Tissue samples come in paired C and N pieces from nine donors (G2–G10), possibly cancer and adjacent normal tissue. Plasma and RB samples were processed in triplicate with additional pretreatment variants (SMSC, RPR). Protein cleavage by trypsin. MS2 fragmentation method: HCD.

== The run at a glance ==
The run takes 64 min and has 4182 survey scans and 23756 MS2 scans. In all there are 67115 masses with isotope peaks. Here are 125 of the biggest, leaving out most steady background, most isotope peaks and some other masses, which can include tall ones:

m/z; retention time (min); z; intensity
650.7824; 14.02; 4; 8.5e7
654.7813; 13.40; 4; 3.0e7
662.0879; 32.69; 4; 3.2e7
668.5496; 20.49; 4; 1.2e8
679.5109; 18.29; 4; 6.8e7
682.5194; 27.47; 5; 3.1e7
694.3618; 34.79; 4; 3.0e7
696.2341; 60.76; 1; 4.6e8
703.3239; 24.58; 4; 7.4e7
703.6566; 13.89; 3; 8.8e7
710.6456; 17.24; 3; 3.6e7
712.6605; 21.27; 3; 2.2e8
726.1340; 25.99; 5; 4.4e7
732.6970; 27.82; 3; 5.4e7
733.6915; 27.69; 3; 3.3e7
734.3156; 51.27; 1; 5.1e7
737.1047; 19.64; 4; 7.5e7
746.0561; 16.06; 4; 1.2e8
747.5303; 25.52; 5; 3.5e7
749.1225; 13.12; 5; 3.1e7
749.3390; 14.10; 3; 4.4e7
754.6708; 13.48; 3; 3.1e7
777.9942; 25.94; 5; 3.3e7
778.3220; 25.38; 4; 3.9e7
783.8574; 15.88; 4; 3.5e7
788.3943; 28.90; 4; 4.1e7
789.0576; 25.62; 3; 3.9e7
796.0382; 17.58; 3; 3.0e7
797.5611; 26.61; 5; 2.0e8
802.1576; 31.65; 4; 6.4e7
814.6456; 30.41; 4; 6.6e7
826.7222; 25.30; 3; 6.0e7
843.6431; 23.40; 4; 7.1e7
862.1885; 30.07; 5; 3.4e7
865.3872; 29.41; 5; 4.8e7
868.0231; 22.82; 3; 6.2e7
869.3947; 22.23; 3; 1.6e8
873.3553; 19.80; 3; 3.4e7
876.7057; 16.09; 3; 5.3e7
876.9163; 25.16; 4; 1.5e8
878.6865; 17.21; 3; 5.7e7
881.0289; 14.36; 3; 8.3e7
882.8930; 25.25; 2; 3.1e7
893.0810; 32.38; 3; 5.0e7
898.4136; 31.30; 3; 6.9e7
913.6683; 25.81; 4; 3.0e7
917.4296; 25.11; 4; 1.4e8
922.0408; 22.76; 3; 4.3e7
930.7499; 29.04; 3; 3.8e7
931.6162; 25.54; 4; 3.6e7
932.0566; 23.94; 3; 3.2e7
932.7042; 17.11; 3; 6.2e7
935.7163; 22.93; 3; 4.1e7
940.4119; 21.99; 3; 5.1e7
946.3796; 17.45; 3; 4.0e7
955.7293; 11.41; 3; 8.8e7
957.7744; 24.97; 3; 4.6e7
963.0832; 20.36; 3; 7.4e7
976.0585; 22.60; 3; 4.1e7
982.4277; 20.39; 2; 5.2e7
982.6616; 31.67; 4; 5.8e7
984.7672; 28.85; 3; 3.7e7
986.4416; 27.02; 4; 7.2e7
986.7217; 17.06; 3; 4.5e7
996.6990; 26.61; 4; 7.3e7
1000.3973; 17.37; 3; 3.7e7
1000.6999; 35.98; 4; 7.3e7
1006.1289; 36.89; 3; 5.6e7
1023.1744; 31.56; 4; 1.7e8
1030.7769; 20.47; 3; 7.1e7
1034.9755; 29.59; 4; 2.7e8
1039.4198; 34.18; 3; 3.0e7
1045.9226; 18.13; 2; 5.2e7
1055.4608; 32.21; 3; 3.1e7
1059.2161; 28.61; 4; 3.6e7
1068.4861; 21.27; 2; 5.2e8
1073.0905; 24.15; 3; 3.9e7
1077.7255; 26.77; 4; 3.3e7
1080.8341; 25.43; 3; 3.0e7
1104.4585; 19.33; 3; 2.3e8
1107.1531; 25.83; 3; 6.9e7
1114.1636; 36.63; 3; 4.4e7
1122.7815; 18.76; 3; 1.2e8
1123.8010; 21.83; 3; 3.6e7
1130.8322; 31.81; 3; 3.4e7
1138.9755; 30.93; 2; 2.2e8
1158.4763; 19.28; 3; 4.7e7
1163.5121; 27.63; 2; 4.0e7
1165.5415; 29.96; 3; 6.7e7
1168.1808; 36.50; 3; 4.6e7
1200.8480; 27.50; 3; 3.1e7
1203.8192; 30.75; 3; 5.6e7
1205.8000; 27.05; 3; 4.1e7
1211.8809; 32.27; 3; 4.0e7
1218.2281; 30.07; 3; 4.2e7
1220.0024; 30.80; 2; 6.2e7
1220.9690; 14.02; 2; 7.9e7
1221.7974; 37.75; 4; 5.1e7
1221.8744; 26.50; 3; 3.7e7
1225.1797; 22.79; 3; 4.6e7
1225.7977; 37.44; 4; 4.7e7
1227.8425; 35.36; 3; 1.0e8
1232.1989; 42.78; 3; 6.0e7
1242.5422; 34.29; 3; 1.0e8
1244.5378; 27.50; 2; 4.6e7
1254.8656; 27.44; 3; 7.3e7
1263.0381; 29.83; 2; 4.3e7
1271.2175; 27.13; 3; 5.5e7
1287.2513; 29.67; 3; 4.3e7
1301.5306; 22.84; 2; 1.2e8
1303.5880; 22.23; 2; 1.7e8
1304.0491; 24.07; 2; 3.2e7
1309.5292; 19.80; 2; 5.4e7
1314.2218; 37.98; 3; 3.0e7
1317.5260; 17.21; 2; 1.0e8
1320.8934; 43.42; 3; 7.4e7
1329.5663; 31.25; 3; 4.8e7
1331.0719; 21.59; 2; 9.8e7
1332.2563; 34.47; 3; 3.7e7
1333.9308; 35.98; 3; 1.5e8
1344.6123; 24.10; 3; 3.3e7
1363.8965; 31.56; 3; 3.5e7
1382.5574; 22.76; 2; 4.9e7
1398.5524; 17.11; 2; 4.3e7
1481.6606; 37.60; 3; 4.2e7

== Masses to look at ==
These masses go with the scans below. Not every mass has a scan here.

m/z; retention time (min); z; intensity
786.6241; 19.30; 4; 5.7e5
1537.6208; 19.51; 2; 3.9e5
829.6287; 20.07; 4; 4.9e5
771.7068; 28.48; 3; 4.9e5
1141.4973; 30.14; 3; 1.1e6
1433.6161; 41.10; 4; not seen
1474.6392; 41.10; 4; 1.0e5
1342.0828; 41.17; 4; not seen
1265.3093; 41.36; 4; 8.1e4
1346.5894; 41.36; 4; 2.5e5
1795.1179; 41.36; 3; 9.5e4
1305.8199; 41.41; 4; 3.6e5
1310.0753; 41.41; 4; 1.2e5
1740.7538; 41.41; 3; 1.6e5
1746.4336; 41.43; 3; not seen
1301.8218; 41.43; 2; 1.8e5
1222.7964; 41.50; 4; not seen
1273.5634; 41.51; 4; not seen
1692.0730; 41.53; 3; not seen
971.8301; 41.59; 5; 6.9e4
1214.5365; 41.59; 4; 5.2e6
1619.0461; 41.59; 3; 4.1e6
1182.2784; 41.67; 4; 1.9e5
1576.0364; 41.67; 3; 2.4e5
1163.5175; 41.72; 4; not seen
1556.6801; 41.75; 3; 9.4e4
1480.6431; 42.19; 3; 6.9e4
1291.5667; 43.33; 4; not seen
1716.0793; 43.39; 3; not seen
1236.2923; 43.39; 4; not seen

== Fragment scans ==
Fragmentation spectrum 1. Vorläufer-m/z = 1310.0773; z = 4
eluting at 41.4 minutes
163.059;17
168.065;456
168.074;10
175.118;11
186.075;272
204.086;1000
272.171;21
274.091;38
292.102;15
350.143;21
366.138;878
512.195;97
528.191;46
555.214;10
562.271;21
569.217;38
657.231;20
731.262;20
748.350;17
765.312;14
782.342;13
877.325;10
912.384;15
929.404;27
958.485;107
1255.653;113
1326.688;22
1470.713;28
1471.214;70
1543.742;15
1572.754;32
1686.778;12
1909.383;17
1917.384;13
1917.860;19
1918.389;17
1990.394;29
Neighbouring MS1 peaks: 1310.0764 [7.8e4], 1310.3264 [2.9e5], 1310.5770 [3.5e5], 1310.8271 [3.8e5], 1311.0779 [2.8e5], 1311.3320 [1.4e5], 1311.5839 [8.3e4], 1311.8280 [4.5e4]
Leading candidate: NPNNDQVFPNGTLAPSIPIWGGSWR with an N-glycan of about 2499 Da, composition not settled, taking the precursor as the M+1 isotope peak
P(correct): 0.90
Peak labels: 175.118 (y1), 562.271 (y5), 748.350 (y6), 958.485 (y8), 1255.653 (y11), 1326.688 (y12), 555.214 (b5), 782.342 (b7), 929.404 (b8), 765.312 (b7-NH3), 912.384 (b8-NH3), 168.065 (HexNAc-2H2O), 186.075 (HexNAc-H2O), 204.086 (HexNAc), 366.138 (HexHexNAc), 512.195 (HexHexNAcFuc), 528.191 (Hex2HexNAc), 1470.713 (Y1^2+), 1543.742 (Y1+Fuc^2+), 1471.214 (Y1^2+ M+1)

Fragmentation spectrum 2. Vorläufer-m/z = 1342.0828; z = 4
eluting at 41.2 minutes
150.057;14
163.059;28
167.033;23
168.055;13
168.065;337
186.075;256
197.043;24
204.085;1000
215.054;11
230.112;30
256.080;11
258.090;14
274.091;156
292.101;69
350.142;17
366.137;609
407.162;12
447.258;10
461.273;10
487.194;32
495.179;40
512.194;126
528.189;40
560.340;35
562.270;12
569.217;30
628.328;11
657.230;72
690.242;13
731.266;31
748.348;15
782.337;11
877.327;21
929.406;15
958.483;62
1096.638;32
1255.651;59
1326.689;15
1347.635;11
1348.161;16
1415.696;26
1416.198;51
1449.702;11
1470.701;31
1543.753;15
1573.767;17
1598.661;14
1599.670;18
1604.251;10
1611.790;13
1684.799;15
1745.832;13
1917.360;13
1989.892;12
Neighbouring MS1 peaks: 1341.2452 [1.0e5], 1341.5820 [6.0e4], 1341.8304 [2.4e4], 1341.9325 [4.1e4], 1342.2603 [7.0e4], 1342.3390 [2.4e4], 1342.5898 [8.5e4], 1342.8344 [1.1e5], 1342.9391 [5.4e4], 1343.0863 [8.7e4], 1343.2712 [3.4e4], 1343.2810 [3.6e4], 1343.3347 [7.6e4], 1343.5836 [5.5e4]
Leading candidate: no reliable match

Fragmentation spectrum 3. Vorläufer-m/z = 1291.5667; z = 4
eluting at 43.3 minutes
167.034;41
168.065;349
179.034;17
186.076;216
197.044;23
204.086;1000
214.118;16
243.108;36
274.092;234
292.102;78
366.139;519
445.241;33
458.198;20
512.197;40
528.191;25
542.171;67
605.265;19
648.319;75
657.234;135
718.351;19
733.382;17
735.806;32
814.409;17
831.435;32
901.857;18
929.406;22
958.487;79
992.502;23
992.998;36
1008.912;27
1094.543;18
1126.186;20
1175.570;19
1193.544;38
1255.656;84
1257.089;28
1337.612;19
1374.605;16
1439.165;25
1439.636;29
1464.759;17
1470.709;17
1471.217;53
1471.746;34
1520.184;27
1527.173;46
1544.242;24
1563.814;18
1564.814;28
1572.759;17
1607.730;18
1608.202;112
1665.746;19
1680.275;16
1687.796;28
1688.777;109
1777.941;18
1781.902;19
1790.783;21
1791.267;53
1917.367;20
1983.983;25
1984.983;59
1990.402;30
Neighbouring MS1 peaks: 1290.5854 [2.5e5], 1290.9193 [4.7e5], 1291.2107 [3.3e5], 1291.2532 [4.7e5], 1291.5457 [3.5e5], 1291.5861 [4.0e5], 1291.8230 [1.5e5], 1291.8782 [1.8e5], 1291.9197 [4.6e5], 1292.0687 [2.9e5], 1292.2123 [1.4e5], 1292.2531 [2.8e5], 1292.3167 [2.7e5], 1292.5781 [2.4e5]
Leading candidate: no confident match

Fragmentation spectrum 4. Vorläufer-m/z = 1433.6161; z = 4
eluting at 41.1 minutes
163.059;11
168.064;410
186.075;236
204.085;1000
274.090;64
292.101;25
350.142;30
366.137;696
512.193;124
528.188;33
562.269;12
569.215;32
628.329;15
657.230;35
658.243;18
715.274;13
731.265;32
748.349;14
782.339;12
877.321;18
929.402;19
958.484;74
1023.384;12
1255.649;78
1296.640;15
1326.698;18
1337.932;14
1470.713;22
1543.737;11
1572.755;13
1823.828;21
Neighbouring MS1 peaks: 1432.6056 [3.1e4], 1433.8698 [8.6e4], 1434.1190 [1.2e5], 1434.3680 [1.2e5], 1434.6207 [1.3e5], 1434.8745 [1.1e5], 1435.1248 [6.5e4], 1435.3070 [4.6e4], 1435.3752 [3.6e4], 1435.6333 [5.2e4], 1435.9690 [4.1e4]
Leading candidate: NPNNDQVFPN[Glycan:HexNAc7Hex7Fuc1NeuAc1]GTLAPSIPIWGGSWR via the M+1 peak
P(correct): 0.90
Peak labels: 562.269 (y5), 748.349 (y6), 958.484 (y8), 1255.649 (y11), 628.329 (y11^2+), 1326.698 (y12), 782.339 (b7), 929.402 (b8), 168.064 (HexNAc-2H2O), 186.075 (HexNAc-H2O), 204.085 (HexNAc), 274.090 (NeuAc-H2O), 292.101 (NeuAc), 366.137 (HexHexNAc), 512.193 (HexHexNAcFuc), 528.188 (Hex2HexNAc), 657.230 (HexHexNAcNeuAc), 1470.713 (Y1^2+), 1543.737 (Y1+Fuc^2+)

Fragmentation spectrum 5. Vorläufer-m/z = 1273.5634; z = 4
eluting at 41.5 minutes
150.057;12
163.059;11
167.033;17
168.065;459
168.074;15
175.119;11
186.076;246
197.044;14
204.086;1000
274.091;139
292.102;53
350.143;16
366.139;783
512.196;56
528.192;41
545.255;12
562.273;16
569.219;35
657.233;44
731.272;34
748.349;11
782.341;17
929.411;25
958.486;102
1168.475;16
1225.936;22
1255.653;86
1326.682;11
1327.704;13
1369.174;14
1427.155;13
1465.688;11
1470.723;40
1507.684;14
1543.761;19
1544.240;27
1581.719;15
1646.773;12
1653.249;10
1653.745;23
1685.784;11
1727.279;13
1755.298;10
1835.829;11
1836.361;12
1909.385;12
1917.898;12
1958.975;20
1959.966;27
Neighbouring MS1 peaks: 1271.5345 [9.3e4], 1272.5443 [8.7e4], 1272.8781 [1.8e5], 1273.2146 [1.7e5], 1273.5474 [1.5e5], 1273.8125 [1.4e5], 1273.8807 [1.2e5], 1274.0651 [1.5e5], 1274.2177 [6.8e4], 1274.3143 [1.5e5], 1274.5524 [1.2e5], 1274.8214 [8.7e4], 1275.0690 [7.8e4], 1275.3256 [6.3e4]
Leading candidate: NPNNDQVFPNGTLAPSIPIWGGSWR carrying about 2353 Da of N-glycan of unsettled composition, taking the precursor as the M+1 isotope peak
P(correct): 0.90
Peak labels: 175.119 (y1), 562.273 (y5), 748.349 (y6), 958.486 (y8), 1255.653 (y11), 1326.682 (y12), 782.341 (b7), 929.411 (b8), 168.065 (HexNAc-2H2O), 186.076 (HexNAc-H2O), 204.086 (HexNAc), 366.139 (HexHexNAc), 528.192 (Hex2HexNAc), 1369.174 (Y0^2+), 1470.723 (Y1^2+)

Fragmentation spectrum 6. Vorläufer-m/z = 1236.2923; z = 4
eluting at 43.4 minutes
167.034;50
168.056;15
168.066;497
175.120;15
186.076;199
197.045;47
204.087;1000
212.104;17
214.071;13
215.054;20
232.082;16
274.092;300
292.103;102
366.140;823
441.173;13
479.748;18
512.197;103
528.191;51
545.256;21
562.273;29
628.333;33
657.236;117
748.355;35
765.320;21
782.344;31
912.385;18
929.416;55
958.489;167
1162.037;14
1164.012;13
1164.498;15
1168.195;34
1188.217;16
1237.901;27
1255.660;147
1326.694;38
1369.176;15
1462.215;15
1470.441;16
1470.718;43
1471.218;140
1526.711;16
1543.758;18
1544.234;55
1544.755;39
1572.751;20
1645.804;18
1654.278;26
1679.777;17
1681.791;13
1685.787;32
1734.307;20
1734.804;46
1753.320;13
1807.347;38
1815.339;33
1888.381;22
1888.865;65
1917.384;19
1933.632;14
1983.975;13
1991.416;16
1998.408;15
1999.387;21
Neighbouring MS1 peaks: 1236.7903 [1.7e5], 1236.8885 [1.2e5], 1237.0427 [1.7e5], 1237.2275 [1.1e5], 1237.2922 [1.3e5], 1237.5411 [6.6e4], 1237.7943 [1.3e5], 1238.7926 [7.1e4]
Leading candidate: NPNNDQVFPNGTLAPSIPIWGGSWR with an N-glycan of about 2205 Da, composition not settled
P(correct): 0.90
Peak labels: 175.120 (y1), 562.273 (y5), 748.355 (y6), 958.489 (y8), 479.748 (y8^2+), 1255.660 (y11), 628.333 (y11^2+), 1326.694 (y12), 212.104 (b2), 782.344 (b7), 929.416 (b8), 765.320 (b7-NH3), 912.385 (b8-NH3), 168.066 (HexNAc-2H2O), 186.076 (HexNAc-H2O), 204.087 (HexNAc), 274.092 (NeuAc-H2O), 292.103 (NeuAc), 366.140 (HexHexNAc), 528.191 (Hex2HexNAc), 657.236 (HexHexNAcNeuAc), 1369.176 (Y0^2+), 1470.718 (Y1^2+), 1734.307 (Y4^2+), 1815.339 (Y5^2+), 441.173 (int PNND), 1471.218 (Y1^2+ M+1), 1734.804 (Y4^2+ M+1)

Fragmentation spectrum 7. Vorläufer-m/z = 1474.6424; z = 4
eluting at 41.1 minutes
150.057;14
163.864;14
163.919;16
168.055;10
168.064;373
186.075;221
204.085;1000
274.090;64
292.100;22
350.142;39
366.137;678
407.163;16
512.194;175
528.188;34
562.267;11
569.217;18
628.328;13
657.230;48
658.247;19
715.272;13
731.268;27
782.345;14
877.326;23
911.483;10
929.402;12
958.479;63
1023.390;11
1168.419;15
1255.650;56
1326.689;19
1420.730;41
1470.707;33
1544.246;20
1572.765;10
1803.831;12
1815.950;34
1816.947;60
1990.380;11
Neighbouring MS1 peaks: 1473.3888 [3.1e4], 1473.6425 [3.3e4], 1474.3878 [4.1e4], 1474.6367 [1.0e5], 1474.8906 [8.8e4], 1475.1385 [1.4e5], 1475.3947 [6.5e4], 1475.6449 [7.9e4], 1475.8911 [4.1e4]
Leading candidate: none found

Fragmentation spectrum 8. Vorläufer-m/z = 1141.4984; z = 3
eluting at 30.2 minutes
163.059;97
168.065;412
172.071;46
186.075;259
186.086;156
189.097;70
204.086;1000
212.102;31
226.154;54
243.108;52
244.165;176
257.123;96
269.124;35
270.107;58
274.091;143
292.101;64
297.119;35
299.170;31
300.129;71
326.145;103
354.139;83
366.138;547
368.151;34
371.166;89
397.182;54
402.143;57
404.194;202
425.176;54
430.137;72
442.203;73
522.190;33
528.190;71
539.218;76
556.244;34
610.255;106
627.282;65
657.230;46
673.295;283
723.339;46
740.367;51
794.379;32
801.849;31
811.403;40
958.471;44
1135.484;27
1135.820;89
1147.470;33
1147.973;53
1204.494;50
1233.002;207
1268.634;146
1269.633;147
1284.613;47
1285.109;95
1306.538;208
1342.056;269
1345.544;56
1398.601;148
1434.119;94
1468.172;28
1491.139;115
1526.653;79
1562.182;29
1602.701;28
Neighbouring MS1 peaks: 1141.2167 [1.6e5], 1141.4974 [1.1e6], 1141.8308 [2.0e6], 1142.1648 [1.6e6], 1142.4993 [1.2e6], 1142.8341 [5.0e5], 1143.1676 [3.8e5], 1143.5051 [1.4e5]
Leading candidate: GGGQAANALAFGNSW[Dioxidation]QEETRPGC[Carbamidomethyl]GATEPGDC[Carbamidomethyl]PK
P(correct): 0.80
Alternative assignments: another sequence or form 0.20
Peak labels: 244.165 (y2), 404.194 (y3), 673.295 (y6), 1345.544 (y13), 1602.701 (y15), 801.849 (y15^2+), 1147.470 (y20^2+), 1204.494 (y21^2+), 1233.002 (y22^2+), 1306.538 (y23^2+), 1342.056 (y24^2+), 1398.601 (y25^2+), 1434.119 (y26^2+), 1491.139 (y27^2+), 1526.653 (y28^2+), 1562.182 (y29^2+), 172.071 (b3), 300.129 (b4), 371.166 (b5), 442.203 (b6), 556.244 (b7), 627.282 (b8), 740.367 (b9), 811.403 (b10), 958.471 (b11), 226.154 (y2-H2O), 354.139 (b5-NH3), 425.176 (b6-NH3), 539.218 (b7-NH3), 610.255 (b8-NH3), 723.339 (b9-NH3), 794.379 (b10-NH3), 1135.484 (precursor-H2O^3+), 1135.820 (precursor-NH3^3+), 186.086 (int GQ), 243.108 (int GGQ), 257.123 (int GQA), 270.107 (int PGD), 299.170 (int NAL), 430.137 (int PGDC[Carbamidomethyl]), 1147.973 (y20^2+ M+1)

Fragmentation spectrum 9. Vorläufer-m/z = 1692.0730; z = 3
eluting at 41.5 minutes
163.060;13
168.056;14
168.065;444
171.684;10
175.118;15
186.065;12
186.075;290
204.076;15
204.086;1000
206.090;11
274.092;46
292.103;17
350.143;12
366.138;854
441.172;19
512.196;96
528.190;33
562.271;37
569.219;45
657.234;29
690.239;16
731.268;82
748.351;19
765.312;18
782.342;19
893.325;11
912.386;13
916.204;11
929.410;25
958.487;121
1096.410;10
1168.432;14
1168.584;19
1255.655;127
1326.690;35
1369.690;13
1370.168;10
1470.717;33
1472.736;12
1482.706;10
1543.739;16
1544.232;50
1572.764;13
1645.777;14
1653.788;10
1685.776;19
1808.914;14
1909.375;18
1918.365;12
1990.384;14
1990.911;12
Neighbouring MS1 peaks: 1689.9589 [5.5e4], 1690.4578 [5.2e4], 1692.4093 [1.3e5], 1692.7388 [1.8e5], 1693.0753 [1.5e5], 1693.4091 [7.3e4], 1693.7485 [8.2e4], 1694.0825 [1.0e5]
Leading candidate: NPNNDQVFPNGTLAPSIPIWGGSWR, glycosylated (about 2337 Da of glycan, composition uncertain)
P(correct): 0.90
Peak labels: 175.118 (y1), 562.271 (y5), 748.351 (y6), 958.487 (y8), 1255.655 (y11), 1326.690 (y12), 782.342 (b7), 929.410 (b8), 1482.706 (b14), 765.312 (b7-NH3), 912.386 (b8-NH3), 168.065 (HexNAc-2H2O), 186.075 (HexNAc-H2O), 204.086 (HexNAc), 366.138 (HexHexNAc), 512.196 (HexHexNAcFuc), 528.190 (Hex2HexNAc), 1470.717 (Y1^2+), 1543.739 (Y1+Fuc^2+), 441.172 (int PNND), 1544.232 (Y1+Fuc^2+ M+1)

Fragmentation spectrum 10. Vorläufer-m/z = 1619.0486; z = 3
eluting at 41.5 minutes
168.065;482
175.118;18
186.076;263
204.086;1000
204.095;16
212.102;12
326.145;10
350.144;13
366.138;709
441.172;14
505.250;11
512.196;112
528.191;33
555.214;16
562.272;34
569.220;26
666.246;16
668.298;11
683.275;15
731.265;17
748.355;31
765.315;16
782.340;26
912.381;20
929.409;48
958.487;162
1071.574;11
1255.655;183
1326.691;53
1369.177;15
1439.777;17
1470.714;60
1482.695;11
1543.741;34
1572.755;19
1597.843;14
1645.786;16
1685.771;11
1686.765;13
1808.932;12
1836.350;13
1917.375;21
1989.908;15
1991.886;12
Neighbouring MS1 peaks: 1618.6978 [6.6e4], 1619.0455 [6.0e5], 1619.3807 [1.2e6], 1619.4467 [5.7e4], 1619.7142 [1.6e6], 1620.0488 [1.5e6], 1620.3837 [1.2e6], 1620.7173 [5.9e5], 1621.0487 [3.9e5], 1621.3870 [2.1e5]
Leading candidate: NPNNDQVFPNGTLAPSIPIWGGSWR carrying about 2118 Da of N-glycan of unsettled composition
P(correct): 0.90
Peak labels: 175.118 (y1), 505.250 (y4), 562.272 (y5), 748.355 (y6), 958.487 (y8), 1071.574 (y9), 1255.655 (y11), 1326.691 (y12), 1439.777 (y13), 1597.843 (y15), 1808.932 (y17), 212.102 (b2), 326.145 (b3), 555.214 (b5), 683.275 (b6), 782.340 (b7), 929.409 (b8), 1482.695 (b14), 666.246 (b6-NH3), 765.315 (b7-NH3), 912.381 (b8-NH3), 168.065 (HexNAc-2H2O), 186.076 (HexNAc-H2O), 204.086 (HexNAc), 366.138 (HexHexNAc), 512.196 (HexHexNAcFuc), 528.191 (Hex2HexNAc), 1369.177 (Y0^2+), 1470.714 (Y1^2+), 1543.741 (Y1+Fuc^2+), 441.172 (int PNND), 668.298 (int PNNDQV)

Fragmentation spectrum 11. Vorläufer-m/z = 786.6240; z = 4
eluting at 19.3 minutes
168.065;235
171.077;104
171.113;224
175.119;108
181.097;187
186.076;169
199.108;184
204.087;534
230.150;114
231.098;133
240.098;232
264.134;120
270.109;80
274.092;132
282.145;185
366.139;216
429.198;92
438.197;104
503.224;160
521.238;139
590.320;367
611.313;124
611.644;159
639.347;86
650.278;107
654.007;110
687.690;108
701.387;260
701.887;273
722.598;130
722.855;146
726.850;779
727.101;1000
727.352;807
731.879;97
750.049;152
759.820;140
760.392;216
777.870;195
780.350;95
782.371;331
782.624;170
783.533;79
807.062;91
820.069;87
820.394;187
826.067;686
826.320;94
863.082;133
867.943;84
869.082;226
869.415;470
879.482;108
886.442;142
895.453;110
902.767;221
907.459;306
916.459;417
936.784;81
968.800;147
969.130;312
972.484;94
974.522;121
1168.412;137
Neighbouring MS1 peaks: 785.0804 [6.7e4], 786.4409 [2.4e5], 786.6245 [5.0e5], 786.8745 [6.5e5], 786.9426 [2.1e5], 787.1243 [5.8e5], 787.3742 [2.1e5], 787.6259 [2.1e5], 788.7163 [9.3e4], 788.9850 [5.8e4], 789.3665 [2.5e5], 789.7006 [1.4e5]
Leading candidate: [Gln->pyro-Glu]-QQPTTEGGDGETKPSQGPADGSRPEPQRPR
P(correct): 0.90
Peak labels: 175.119 (y1), 879.482 (y7), 590.320 (y10^2+), 731.879 (y13^2+), 760.392 (y14^2+), 867.943 (y16^2+), 916.459 (y17^2+), 611.313 (y17^3+), 654.007 (y18^3+), 687.690 (y19^3+), 807.062 (y23^3+), 826.067 (y24^3+), 869.082 (y25^3+), 902.767 (y26^3+), 968.800 (y28^3+), 726.850 (y28^4+), 240.098 (b2), 438.197 (b4), 907.459 (y17-H2O^2+), 521.238 (b5-H2O), 650.278 (b6-H2O), 782.371 (precursor-NH3^4+), 429.198 (int PTTE), 611.644 (y17^3+ M+1), 727.101 (y28^4+ M+1), 727.352 (y28^4+ M+2), 782.624 (precursor-NH3^4+ M+1), 869.415 (y25^3+ M+1), 969.130 (y28^3+ M+1)

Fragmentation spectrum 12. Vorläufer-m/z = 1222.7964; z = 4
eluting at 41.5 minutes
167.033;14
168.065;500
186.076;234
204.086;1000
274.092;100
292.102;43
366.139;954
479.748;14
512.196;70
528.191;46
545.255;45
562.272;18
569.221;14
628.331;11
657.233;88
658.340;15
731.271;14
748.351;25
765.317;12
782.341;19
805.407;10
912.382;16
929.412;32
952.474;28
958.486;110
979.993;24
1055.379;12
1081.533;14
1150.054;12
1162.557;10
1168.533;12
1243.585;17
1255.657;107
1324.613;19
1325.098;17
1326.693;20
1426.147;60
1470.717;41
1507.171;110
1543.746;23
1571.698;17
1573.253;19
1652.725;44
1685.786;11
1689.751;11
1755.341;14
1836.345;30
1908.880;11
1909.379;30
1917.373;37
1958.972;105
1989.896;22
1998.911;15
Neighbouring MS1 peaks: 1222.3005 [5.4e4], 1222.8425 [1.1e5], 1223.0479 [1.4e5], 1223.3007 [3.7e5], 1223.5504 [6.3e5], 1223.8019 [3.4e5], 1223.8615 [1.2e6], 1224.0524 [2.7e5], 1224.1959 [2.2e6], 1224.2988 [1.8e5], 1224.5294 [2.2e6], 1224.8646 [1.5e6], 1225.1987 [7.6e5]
Leading candidate: not identified

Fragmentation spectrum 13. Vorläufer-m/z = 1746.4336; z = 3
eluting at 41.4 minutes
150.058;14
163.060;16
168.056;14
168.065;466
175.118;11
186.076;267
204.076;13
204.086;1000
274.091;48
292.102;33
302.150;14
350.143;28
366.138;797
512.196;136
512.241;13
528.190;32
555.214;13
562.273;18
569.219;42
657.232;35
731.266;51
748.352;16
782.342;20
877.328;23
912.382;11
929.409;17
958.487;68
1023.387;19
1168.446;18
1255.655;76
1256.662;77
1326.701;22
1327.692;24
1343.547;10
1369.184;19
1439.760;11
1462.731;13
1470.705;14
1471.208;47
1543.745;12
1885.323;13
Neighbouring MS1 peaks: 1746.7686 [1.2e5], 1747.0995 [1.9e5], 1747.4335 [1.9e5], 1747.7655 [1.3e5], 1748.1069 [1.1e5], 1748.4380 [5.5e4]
Leading candidate: NPNNDQVFPNGTLAPSIPIWGGSWR plus an N-glycan near 2499 Da; its composition is open, taking the precursor as the M+1 isotope peak
P(correct): 0.90
Peak labels: 175.118 (y1), 562.273 (y5), 748.352 (y6), 958.487 (y8), 1255.655 (y11), 1326.701 (y12), 555.214 (b5), 782.342 (b7), 929.409 (b8), 912.382 (b8-NH3), 168.065 (HexNAc-2H2O), 186.076 (HexNAc-H2O), 204.086 (HexNAc), 366.138 (HexHexNAc), 512.196 (HexHexNAcFuc), 528.190 (Hex2HexNAc), 1369.184 (Y0^2+), 1470.705 (Y1^2+), 1543.745 (Y1+Fuc^2+), 1256.662 (y11 M+1), 1471.208 (Y1^2+ M+1)

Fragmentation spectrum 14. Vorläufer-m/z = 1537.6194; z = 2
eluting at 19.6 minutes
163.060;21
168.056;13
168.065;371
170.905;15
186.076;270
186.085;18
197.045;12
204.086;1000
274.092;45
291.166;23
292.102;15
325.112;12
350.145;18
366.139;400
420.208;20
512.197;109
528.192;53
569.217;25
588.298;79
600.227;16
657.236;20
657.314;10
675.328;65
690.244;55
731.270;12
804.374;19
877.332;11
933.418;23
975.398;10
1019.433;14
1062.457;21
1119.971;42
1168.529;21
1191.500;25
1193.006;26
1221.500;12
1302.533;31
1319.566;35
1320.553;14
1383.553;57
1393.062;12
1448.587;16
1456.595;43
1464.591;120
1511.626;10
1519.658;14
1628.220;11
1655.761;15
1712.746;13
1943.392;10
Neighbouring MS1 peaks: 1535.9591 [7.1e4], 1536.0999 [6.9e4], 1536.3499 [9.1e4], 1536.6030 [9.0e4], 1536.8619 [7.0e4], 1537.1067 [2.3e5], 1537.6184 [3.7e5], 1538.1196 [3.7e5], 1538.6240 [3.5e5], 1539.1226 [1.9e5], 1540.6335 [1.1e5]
Leading candidate: ENGTDTVQEEEESPAEGSK with an N-glycan of about 1038 Da, composition not settled
P(correct): 0.90
Peak labels: 291.166 (y3), 420.208 (y4), 588.298 (y6), 675.328 (y7), 804.374 (y8), 933.418 (y9), 1062.457 (y10), 1191.500 (y11), 1319.566 (y12), 1519.658 (y14), 657.314 (y7-H2O), 1302.533 (y12-NH3), 600.227 (b6-H2O), 168.065 (HexNAc-2H2O), 186.076 (HexNAc-H2O), 204.086 (HexNAc), 366.139 (HexHexNAc), 512.197 (HexHexNAcFuc), 528.192 (Hex2HexNAc), 1119.971 (Y1^2+), 1193.006 (Y1+Fuc^2+), 1221.500 (Y2^2+), 1383.553 (Y4^2+), 1464.591 (Y5^2+)

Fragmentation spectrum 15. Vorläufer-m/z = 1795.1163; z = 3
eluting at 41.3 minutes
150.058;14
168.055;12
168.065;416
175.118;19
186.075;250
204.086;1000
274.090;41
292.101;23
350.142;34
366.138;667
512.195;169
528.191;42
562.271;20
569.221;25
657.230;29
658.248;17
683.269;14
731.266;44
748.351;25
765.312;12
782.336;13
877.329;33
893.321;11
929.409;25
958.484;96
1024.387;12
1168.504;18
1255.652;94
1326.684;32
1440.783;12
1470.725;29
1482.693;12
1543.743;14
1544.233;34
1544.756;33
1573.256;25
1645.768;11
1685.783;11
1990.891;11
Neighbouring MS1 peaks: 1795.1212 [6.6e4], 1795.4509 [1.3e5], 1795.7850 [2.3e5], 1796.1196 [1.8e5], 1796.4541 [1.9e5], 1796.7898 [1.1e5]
Leading candidate: NPNNDQVFPNGTLAPSIPIWGGSWR, glycosylated (about 2645 Da of glycan, composition uncertain), taking the precursor as the M+1 isotope peak
P(correct): 0.90
Peak labels: 175.118 (y1), 562.271 (y5), 748.351 (y6), 958.484 (y8), 1255.652 (y11), 1326.684 (y12), 683.269 (b6), 782.336 (b7), 929.409 (b8), 1482.693 (b14), 765.312 (b7-NH3), 168.065 (HexNAc-2H2O), 186.075 (HexNAc-H2O), 204.086 (HexNAc), 366.138 (HexHexNAc), 512.195 (HexHexNAcFuc), 528.191 (Hex2HexNAc), 1470.725 (Y1^2+), 1543.743 (Y1+Fuc^2+), 1544.233 (Y1+Fuc^2+ M+1)

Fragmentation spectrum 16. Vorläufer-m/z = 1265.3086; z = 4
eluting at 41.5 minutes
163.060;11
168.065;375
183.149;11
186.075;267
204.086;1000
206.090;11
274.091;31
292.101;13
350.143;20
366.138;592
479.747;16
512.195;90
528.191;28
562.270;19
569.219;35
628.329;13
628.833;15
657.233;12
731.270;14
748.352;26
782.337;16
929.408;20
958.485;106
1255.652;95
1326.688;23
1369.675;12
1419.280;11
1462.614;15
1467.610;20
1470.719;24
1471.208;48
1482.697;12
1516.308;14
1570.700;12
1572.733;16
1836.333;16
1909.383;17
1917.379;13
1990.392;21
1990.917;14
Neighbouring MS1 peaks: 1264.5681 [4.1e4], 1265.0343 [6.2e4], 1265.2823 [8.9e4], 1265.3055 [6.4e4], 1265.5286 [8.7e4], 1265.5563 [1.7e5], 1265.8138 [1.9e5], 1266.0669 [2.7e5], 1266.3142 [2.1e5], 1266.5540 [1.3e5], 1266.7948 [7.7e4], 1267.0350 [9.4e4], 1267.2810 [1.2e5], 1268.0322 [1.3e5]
Leading candidate: unknown

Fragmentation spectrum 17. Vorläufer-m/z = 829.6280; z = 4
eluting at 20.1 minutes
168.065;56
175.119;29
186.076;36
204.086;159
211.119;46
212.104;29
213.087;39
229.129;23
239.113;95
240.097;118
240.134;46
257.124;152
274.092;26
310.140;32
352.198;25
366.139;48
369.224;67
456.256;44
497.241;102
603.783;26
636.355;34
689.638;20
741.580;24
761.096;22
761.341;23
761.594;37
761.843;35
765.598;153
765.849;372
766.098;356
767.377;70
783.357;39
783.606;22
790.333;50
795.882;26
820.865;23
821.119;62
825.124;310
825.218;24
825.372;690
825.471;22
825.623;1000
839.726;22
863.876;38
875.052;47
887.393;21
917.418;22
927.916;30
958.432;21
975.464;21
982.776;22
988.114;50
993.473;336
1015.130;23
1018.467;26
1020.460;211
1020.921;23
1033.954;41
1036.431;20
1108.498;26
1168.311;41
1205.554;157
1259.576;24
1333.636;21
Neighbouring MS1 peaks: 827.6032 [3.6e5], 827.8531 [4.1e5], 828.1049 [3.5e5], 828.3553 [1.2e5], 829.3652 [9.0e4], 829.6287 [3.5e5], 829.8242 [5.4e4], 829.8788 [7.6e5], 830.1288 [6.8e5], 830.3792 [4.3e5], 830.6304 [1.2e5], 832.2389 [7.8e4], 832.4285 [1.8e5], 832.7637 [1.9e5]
Leading candidate: QQPPN[Deamidated]SFSQQHSETQGAEKPDPESSHSPPR
P(correct): 0.75
Alternative assignments: another sequence or form 0.25
Peak labels: 175.119 (y1), 369.224 (y3), 456.256 (y4), 767.377 (y7), 993.473 (y9), 497.241 (y9^2+), 1108.498 (y10), 1205.554 (y11), 1333.636 (y12), 795.882 (y15^2+), 1018.467 (y19^2+), 917.418 (y25^3+), 988.114 (y27^3+), 1020.460 (y28^3+), 765.598 (y28^4+), 257.124 (b2), 887.393 (b8), 352.198 (y3-NH3), 975.464 (y9-H2O), 239.113 (b2-H2O), 240.097 (b2-NH3), 229.129 (a2), 825.124 (precursor-H2O^4+), 825.372 (precursor-NH3^4+), 213.087 (int PN[Deamidated]), 310.140 (int PPN[Deamidated]), 765.849 (y28^4+ M+1), 766.098 (y28^4+ M+2), 825.623 (precursor-NH3^4+ M+1)

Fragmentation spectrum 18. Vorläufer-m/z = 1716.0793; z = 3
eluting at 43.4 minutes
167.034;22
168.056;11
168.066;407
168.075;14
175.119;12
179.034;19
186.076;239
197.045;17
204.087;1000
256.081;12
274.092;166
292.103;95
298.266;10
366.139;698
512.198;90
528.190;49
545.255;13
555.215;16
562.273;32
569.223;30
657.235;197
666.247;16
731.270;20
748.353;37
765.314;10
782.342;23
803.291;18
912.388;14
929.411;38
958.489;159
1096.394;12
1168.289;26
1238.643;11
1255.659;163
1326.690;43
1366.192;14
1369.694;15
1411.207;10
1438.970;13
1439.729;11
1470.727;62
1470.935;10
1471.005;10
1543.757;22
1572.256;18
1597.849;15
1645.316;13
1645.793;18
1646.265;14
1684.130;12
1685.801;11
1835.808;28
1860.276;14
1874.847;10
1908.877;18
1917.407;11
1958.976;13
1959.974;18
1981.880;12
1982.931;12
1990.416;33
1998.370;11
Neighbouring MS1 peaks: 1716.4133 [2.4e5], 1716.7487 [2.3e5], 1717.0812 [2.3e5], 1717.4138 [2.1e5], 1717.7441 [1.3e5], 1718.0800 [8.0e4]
Leading candidate: NPNNDQVFPNGTLAPSIPIWGGSWR carrying about 2409 Da of N-glycan of unsettled composition
P(correct): 0.90
Peak labels: 175.119 (y1), 562.273 (y5), 748.353 (y6), 958.489 (y8), 1255.659 (y11), 1326.690 (y12), 1597.849 (y15), 555.215 (b5), 782.342 (b7), 929.411 (b8), 666.247 (b6-NH3), 765.314 (b7-NH3), 912.388 (b8-NH3), 168.066 (HexNAc-2H2O), 186.076 (HexNAc-H2O), 204.087 (HexNAc), 274.092 (NeuAc-H2O), 292.103 (NeuAc), 366.139 (HexHexNAc), 512.198 (HexHexNAcFuc), 528.190 (Hex2HexNAc), 657.235 (HexHexNAcNeuAc), 1470.727 (Y1^2+), 1543.757 (Y1+Fuc^2+), 1572.256 (Y2^2+)

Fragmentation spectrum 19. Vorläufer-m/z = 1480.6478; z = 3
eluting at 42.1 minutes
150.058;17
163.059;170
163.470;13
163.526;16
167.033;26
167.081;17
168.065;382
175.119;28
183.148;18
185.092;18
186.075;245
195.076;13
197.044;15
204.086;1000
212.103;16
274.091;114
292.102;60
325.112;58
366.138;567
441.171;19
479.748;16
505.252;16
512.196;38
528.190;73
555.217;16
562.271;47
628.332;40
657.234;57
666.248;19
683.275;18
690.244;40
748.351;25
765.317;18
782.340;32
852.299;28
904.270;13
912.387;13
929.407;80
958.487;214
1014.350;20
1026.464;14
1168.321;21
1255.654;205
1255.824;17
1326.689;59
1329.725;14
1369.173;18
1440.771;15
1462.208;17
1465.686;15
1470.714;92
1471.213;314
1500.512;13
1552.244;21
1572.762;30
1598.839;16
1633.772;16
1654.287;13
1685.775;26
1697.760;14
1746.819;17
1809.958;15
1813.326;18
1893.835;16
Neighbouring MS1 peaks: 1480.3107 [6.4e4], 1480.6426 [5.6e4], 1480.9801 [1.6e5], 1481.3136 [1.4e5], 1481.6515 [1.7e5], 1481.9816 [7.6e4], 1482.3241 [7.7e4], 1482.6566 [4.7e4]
Leading candidate: NPNNDQVFPNGTLAPSIPIWGGSWR carrying about 1703 Da of N-glycan of unsettled composition
P(correct): 0.90
Peak labels: 175.119 (y1), 505.252 (y4), 562.271 (y5), 748.351 (y6), 958.487 (y8), 479.748 (y8^2+), 1255.654 (y11), 628.332 (y11^2+), 1326.689 (y12), 212.103 (b2), 555.217 (b5), 683.275 (b6), 782.340 (b7), 929.407 (b8), 1026.464 (b9), 195.076 (b2-NH3), 666.248 (b6-NH3), 765.317 (b7-NH3), 912.387 (b8-NH3), 168.065 (HexNAc-2H2O), 186.075 (HexNAc-H2O), 204.086 (HexNAc), 366.138 (HexHexNAc), 528.190 (Hex2HexNAc), 1369.173 (Y0^2+), 1470.714 (Y1^2+), 167.081 (int PS-H2O), 185.092 (int PS), 441.171 (int PNND), 1471.213 (Y1^2+ M+1)

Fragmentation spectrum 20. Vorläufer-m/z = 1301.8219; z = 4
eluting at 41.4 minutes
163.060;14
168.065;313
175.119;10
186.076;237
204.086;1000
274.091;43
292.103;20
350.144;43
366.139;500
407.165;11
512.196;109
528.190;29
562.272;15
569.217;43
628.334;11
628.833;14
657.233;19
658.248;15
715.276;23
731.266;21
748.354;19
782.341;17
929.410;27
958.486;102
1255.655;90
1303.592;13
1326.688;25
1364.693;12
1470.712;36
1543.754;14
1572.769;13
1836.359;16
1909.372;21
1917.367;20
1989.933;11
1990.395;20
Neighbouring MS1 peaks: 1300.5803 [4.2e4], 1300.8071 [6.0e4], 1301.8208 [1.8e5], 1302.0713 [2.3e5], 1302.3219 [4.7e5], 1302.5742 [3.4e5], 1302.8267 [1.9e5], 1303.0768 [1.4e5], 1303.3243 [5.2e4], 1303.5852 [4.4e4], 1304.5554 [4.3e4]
Leading candidate: NPNNDQVFPN[Glycan:HexNAc6Hex5Fuc1NeuAc1]GTLAPSIPIWGGSWR via the M+1 peak
P(correct): 0.90
Peak labels: 175.119 (y1), 562.272 (y5), 748.354 (y6), 958.486 (y8), 1255.655 (y11), 628.334 (y11^2+), 1326.688 (y12), 782.341 (b7), 929.410 (b8), 168.065 (HexNAc-2H2O), 186.076 (HexNAc-H2O), 204.086 (HexNAc), 274.091 (NeuAc-H2O), 292.103 (NeuAc), 366.139 (HexHexNAc), 512.196 (HexHexNAcFuc), 528.190 (Hex2HexNAc), 657.233 (HexHexNAcNeuAc), 1470.712 (Y1^2+), 1543.754 (Y1+Fuc^2+), 628.833 (y11^2+ M+1)

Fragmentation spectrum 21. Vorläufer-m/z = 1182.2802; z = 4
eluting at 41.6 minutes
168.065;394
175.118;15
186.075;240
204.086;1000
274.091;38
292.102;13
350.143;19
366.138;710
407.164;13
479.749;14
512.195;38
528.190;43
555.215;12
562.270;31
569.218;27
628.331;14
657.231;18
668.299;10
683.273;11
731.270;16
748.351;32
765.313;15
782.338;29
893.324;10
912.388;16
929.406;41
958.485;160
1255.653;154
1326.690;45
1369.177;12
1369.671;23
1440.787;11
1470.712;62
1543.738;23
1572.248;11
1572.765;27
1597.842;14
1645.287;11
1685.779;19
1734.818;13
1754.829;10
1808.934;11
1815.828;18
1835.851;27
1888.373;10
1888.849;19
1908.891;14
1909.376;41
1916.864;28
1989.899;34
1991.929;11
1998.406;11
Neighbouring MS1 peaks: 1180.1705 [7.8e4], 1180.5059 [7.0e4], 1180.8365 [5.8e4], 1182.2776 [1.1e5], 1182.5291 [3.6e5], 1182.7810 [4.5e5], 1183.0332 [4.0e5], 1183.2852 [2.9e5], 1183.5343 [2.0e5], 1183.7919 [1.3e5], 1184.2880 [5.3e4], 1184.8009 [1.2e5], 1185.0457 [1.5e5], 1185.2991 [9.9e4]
Leading candidate: NPNNDQVFPNGTLAPSIPIWGGSWR carrying about 1988 Da of N-glycan of unsettled composition, taking the precursor as the M+1 isotope peak
P(correct): 0.90
Peak labels: 175.118 (y1), 562.270 (y5), 748.351 (y6), 958.485 (y8), 479.749 (y8^2+), 1255.653 (y11), 628.331 (y11^2+), 1326.690 (y12), 1597.842 (y15), 1808.934 (y17), 555.215 (b5), 683.273 (b6), 782.338 (b7), 929.406 (b8), 765.313 (b7-NH3), 912.388 (b8-NH3), 168.065 (HexNAc-2H2O), 186.075 (HexNAc-H2O), 204.086 (HexNAc), 366.138 (HexHexNAc), 528.190 (Hex2HexNAc), 1369.177 (Y0^2+), 1470.712 (Y1^2+), 1572.248 (Y2^2+), 668.299 (int PNNDQV), 1369.671 (Y0^2+ M+1)

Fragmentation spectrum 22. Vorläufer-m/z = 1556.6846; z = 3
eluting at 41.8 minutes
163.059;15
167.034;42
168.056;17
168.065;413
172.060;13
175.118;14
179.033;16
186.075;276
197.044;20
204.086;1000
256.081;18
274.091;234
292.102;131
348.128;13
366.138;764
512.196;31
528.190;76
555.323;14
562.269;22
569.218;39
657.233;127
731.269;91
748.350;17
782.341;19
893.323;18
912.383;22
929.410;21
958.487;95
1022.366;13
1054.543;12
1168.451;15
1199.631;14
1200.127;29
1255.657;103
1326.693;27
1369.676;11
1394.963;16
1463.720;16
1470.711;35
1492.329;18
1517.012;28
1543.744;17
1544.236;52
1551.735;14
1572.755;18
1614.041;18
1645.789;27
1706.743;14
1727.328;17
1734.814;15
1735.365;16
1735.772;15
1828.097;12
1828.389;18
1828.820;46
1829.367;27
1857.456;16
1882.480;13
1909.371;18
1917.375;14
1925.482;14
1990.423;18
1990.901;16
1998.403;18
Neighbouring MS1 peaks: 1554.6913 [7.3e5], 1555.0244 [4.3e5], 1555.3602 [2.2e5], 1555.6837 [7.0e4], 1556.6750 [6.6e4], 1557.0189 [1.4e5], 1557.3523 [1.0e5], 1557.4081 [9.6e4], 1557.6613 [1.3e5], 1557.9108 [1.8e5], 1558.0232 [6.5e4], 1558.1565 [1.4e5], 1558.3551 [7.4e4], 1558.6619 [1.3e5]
Leading candidate: NPNNDQVFPNGTLAPSIPIWGGSWR plus an N-glycan near 1931 Da; its composition is open
P(correct): 0.90
Peak labels: 175.118 (y1), 562.269 (y5), 748.350 (y6), 958.487 (y8), 1255.657 (y11), 1326.693 (y12), 782.341 (b7), 929.410 (b8), 1054.543 (y9-NH3), 912.383 (b8-NH3), 168.065 (HexNAc-2H2O), 186.075 (HexNAc-H2O), 204.086 (HexNAc), 366.138 (HexHexNAc), 512.196 (HexHexNAcFuc), 528.190 (Hex2HexNAc), 1470.711 (Y1^2+), 1543.744 (Y1+Fuc^2+), 1544.236 (Y1+Fuc^2+ M+1)

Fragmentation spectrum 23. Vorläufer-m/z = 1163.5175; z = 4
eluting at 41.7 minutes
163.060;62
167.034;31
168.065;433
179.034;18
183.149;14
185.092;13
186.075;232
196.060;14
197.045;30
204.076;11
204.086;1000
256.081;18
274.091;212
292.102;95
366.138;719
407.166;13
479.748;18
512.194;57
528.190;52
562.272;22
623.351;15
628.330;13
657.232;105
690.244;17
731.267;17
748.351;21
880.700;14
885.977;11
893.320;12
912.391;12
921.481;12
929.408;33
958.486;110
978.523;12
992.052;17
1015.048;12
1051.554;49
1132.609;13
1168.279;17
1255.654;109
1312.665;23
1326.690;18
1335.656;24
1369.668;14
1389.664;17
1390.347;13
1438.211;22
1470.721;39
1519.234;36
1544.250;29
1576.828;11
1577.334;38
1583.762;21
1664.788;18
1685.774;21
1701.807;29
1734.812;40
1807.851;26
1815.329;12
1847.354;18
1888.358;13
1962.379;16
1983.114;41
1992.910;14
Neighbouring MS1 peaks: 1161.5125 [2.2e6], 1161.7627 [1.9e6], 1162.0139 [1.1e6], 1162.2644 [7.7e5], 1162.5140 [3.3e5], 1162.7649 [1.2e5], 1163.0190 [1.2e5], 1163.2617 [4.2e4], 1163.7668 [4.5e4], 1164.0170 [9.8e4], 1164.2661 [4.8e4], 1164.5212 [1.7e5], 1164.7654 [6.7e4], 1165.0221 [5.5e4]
Leading candidate: NPNNDQVFPNGTLAPSIPIWGGSWR, glycosylated (about 1914 Da of glycan, composition uncertain)
P(correct): 0.90
Peak labels: 562.272 (y5), 748.351 (y6), 958.486 (y8), 479.748 (y8^2+), 1255.654 (y11), 628.330 (y11^2+), 1326.690 (y12), 929.408 (b8), 168.065 (HexNAc-2H2O), 186.075 (HexNAc-H2O), 204.086 (HexNAc), 274.091 (NeuAc-H2O), 292.102 (NeuAc), 366.138 (HexHexNAc), 528.190 (Hex2HexNAc), 657.232 (HexHexNAcNeuAc), 1470.721 (Y1^2+), 1815.329 (Y5^2+), 185.092 (int PS)

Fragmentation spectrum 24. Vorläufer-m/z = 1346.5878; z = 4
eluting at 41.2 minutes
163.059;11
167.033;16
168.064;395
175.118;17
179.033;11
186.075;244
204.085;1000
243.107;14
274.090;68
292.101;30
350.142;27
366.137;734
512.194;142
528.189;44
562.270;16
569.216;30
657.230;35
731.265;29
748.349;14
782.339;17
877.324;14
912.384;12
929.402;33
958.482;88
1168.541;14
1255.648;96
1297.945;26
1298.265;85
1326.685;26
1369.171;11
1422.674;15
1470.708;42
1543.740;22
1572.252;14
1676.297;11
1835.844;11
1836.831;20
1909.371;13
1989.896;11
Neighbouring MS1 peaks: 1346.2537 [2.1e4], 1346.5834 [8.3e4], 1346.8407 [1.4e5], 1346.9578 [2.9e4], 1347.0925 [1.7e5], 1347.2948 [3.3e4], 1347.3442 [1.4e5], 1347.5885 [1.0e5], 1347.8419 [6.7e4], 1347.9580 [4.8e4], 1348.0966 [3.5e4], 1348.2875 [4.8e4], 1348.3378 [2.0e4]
Leading candidate: NPNNDQVFPNGTLAPSIPIWGGSWR, glycosylated (about 2645 Da of glycan, composition uncertain), taking the precursor as the M+1 isotope peak
P(correct): 0.90
Peak labels: 175.118 (y1), 562.270 (y5), 748.349 (y6), 958.482 (y8), 1255.648 (y11), 1326.685 (y12), 782.339 (b7), 929.402 (b8), 912.384 (b8-NH3), 168.064 (HexNAc-2H2O), 186.075 (HexNAc-H2O), 204.085 (HexNAc), 366.137 (HexHexNAc), 512.194 (HexHexNAcFuc), 528.189 (Hex2HexNAc), 1369.171 (Y0^2+), 1470.708 (Y1^2+), 1543.740 (Y1+Fuc^2+), 1572.252 (Y2^2+)

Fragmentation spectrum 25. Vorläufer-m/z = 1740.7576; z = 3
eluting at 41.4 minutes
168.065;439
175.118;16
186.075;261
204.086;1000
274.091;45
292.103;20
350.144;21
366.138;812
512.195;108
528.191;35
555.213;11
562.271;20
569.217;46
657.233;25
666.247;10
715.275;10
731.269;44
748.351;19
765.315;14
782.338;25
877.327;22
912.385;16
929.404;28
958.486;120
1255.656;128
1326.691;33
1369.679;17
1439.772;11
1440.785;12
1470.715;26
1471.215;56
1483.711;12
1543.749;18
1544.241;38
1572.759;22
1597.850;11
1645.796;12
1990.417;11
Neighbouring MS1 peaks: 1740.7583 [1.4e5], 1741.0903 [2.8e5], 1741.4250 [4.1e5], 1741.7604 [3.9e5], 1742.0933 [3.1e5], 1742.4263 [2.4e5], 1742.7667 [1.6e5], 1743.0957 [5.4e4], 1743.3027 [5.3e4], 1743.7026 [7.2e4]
Leading candidate: NPNNDQVFPNGTLAPSIPIWGGSWR, glycosylated (about 2483 Da of glycan, composition uncertain)
P(correct): 0.90
Peak labels: 175.118 (y1), 562.271 (y5), 748.351 (y6), 958.486 (y8), 1255.656 (y11), 1326.691 (y12), 1439.772 (y13), 1597.850 (y15), 555.213 (b5), 782.338 (b7), 929.404 (b8), 666.247 (b6-NH3), 765.315 (b7-NH3), 912.385 (b8-NH3), 168.065 (HexNAc-2H2O), 186.075 (HexNAc-H2O), 204.086 (HexNAc), 366.138 (HexHexNAc), 512.195 (HexHexNAcFuc), 528.191 (Hex2HexNAc), 1470.715 (Y1^2+), 1543.749 (Y1+Fuc^2+), 1440.785 (y13 M+1), 1471.215 (Y1^2+ M+1), 1544.241 (Y1+Fuc^2+ M+1)

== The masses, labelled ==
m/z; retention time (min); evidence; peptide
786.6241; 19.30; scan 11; [Gln->pyro-Glu]-QQPTTEGGDGETKPSQGPADGSRPEPQRPR
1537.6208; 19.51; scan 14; ENGTDTVQEEEESPAEGSK carrying about 1038 Da of N-glycan of unsettled composition
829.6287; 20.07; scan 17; QQPPN[Deamidated]SFSQQHSETQGAEKPDPESSHSPPR (uncertain)
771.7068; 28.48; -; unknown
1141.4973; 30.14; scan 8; GGGQAANALAFGNSW[Dioxidation]QEETRPGC[Carbamidomethyl]GATEPGDC[Carbamidomethyl]PK (uncertain)
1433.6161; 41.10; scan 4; NPNNDQVFPN[Glycan:HexNAc7Hex7Fuc1NeuAc1]GTLAPSIPIWGGSWR via the M+1 peak
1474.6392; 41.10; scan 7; unknown
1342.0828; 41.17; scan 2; unknown
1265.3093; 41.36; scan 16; unknown
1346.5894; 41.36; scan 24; NPNNDQVFPNGTLAPSIPIWGGSWR with an N-glycan of about 2645 Da, composition not settled, taking the precursor as the M+1 isotope peak
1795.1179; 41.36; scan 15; NPNNDQVFPNGTLAPSIPIWGGSWR plus an N-glycan near 2645 Da; its composition is open, taking the precursor as the M+1 isotope peak
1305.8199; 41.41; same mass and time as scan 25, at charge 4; NPNNDQVFPNGTLAPSIPIWGGSWR, glycosylated (about 2483 Da of glycan, composition uncertain)
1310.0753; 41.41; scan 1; NPNNDQVFPNGTLAPSIPIWGGSWR with an N-glycan of about 2499 Da, composition not settled, taking the precursor as the M+1 isotope peak
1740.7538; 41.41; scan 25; NPNNDQVFPNGTLAPSIPIWGGSWR with an N-glycan of about 2483 Da, composition not settled
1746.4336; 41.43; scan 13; NPNNDQVFPNGTLAPSIPIWGGSWR carrying about 2499 Da of N-glycan of unsettled composition, taking the precursor as the M+1 isotope peak
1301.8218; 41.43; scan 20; NPNNDQVFPN[Glycan:HexNAc6Hex5Fuc1NeuAc1]GTLAPSIPIWGGSWR via the M+1 peak
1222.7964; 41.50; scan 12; unknown
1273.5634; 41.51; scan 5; NPNNDQVFPNGTLAPSIPIWGGSWR with an N-glycan of about 2353 Da, composition not settled, taking the precursor as the M+1 isotope peak
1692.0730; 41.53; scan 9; NPNNDQVFPNGTLAPSIPIWGGSWR plus an N-glycan near 2337 Da; its composition is open
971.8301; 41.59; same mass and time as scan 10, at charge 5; NPNNDQVFPNGTLAPSIPIWGGSWR carrying about 2118 Da of N-glycan of unsettled composition
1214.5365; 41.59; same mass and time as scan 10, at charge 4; NPNNDQVFPNGTLAPSIPIWGGSWR, glycosylated (about 2118 Da of glycan, composition uncertain)
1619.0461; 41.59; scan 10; NPNNDQVFPNGTLAPSIPIWGGSWR plus an N-glycan near 2118 Da; its composition is open
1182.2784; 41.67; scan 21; NPNNDQVFPNGTLAPSIPIWGGSWR, glycosylated (about 1988 Da of glycan, composition uncertain), taking the precursor as the M+1 isotope peak
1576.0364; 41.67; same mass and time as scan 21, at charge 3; NPNNDQVFPNGTLAPSIPIWGGSWR plus an N-glycan near 1988 Da; its composition is open, taking the precursor as the M+1 isotope peak
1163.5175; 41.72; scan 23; NPNNDQVFPNGTLAPSIPIWGGSWR, glycosylated (about 1914 Da of glycan, composition uncertain)
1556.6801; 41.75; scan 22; NPNNDQVFPNGTLAPSIPIWGGSWR with an N-glycan of about 1931 Da, composition not settled
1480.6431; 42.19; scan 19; NPNNDQVFPNGTLAPSIPIWGGSWR carrying about 1703 Da of N-glycan of unsettled composition
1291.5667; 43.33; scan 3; unknown
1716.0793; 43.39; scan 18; NPNNDQVFPNGTLAPSIPIWGGSWR with an N-glycan of about 2409 Da, composition not settled
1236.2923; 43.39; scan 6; NPNNDQVFPNGTLAPSIPIWGGSWR carrying about 2205 Da of N-glycan of unsettled composition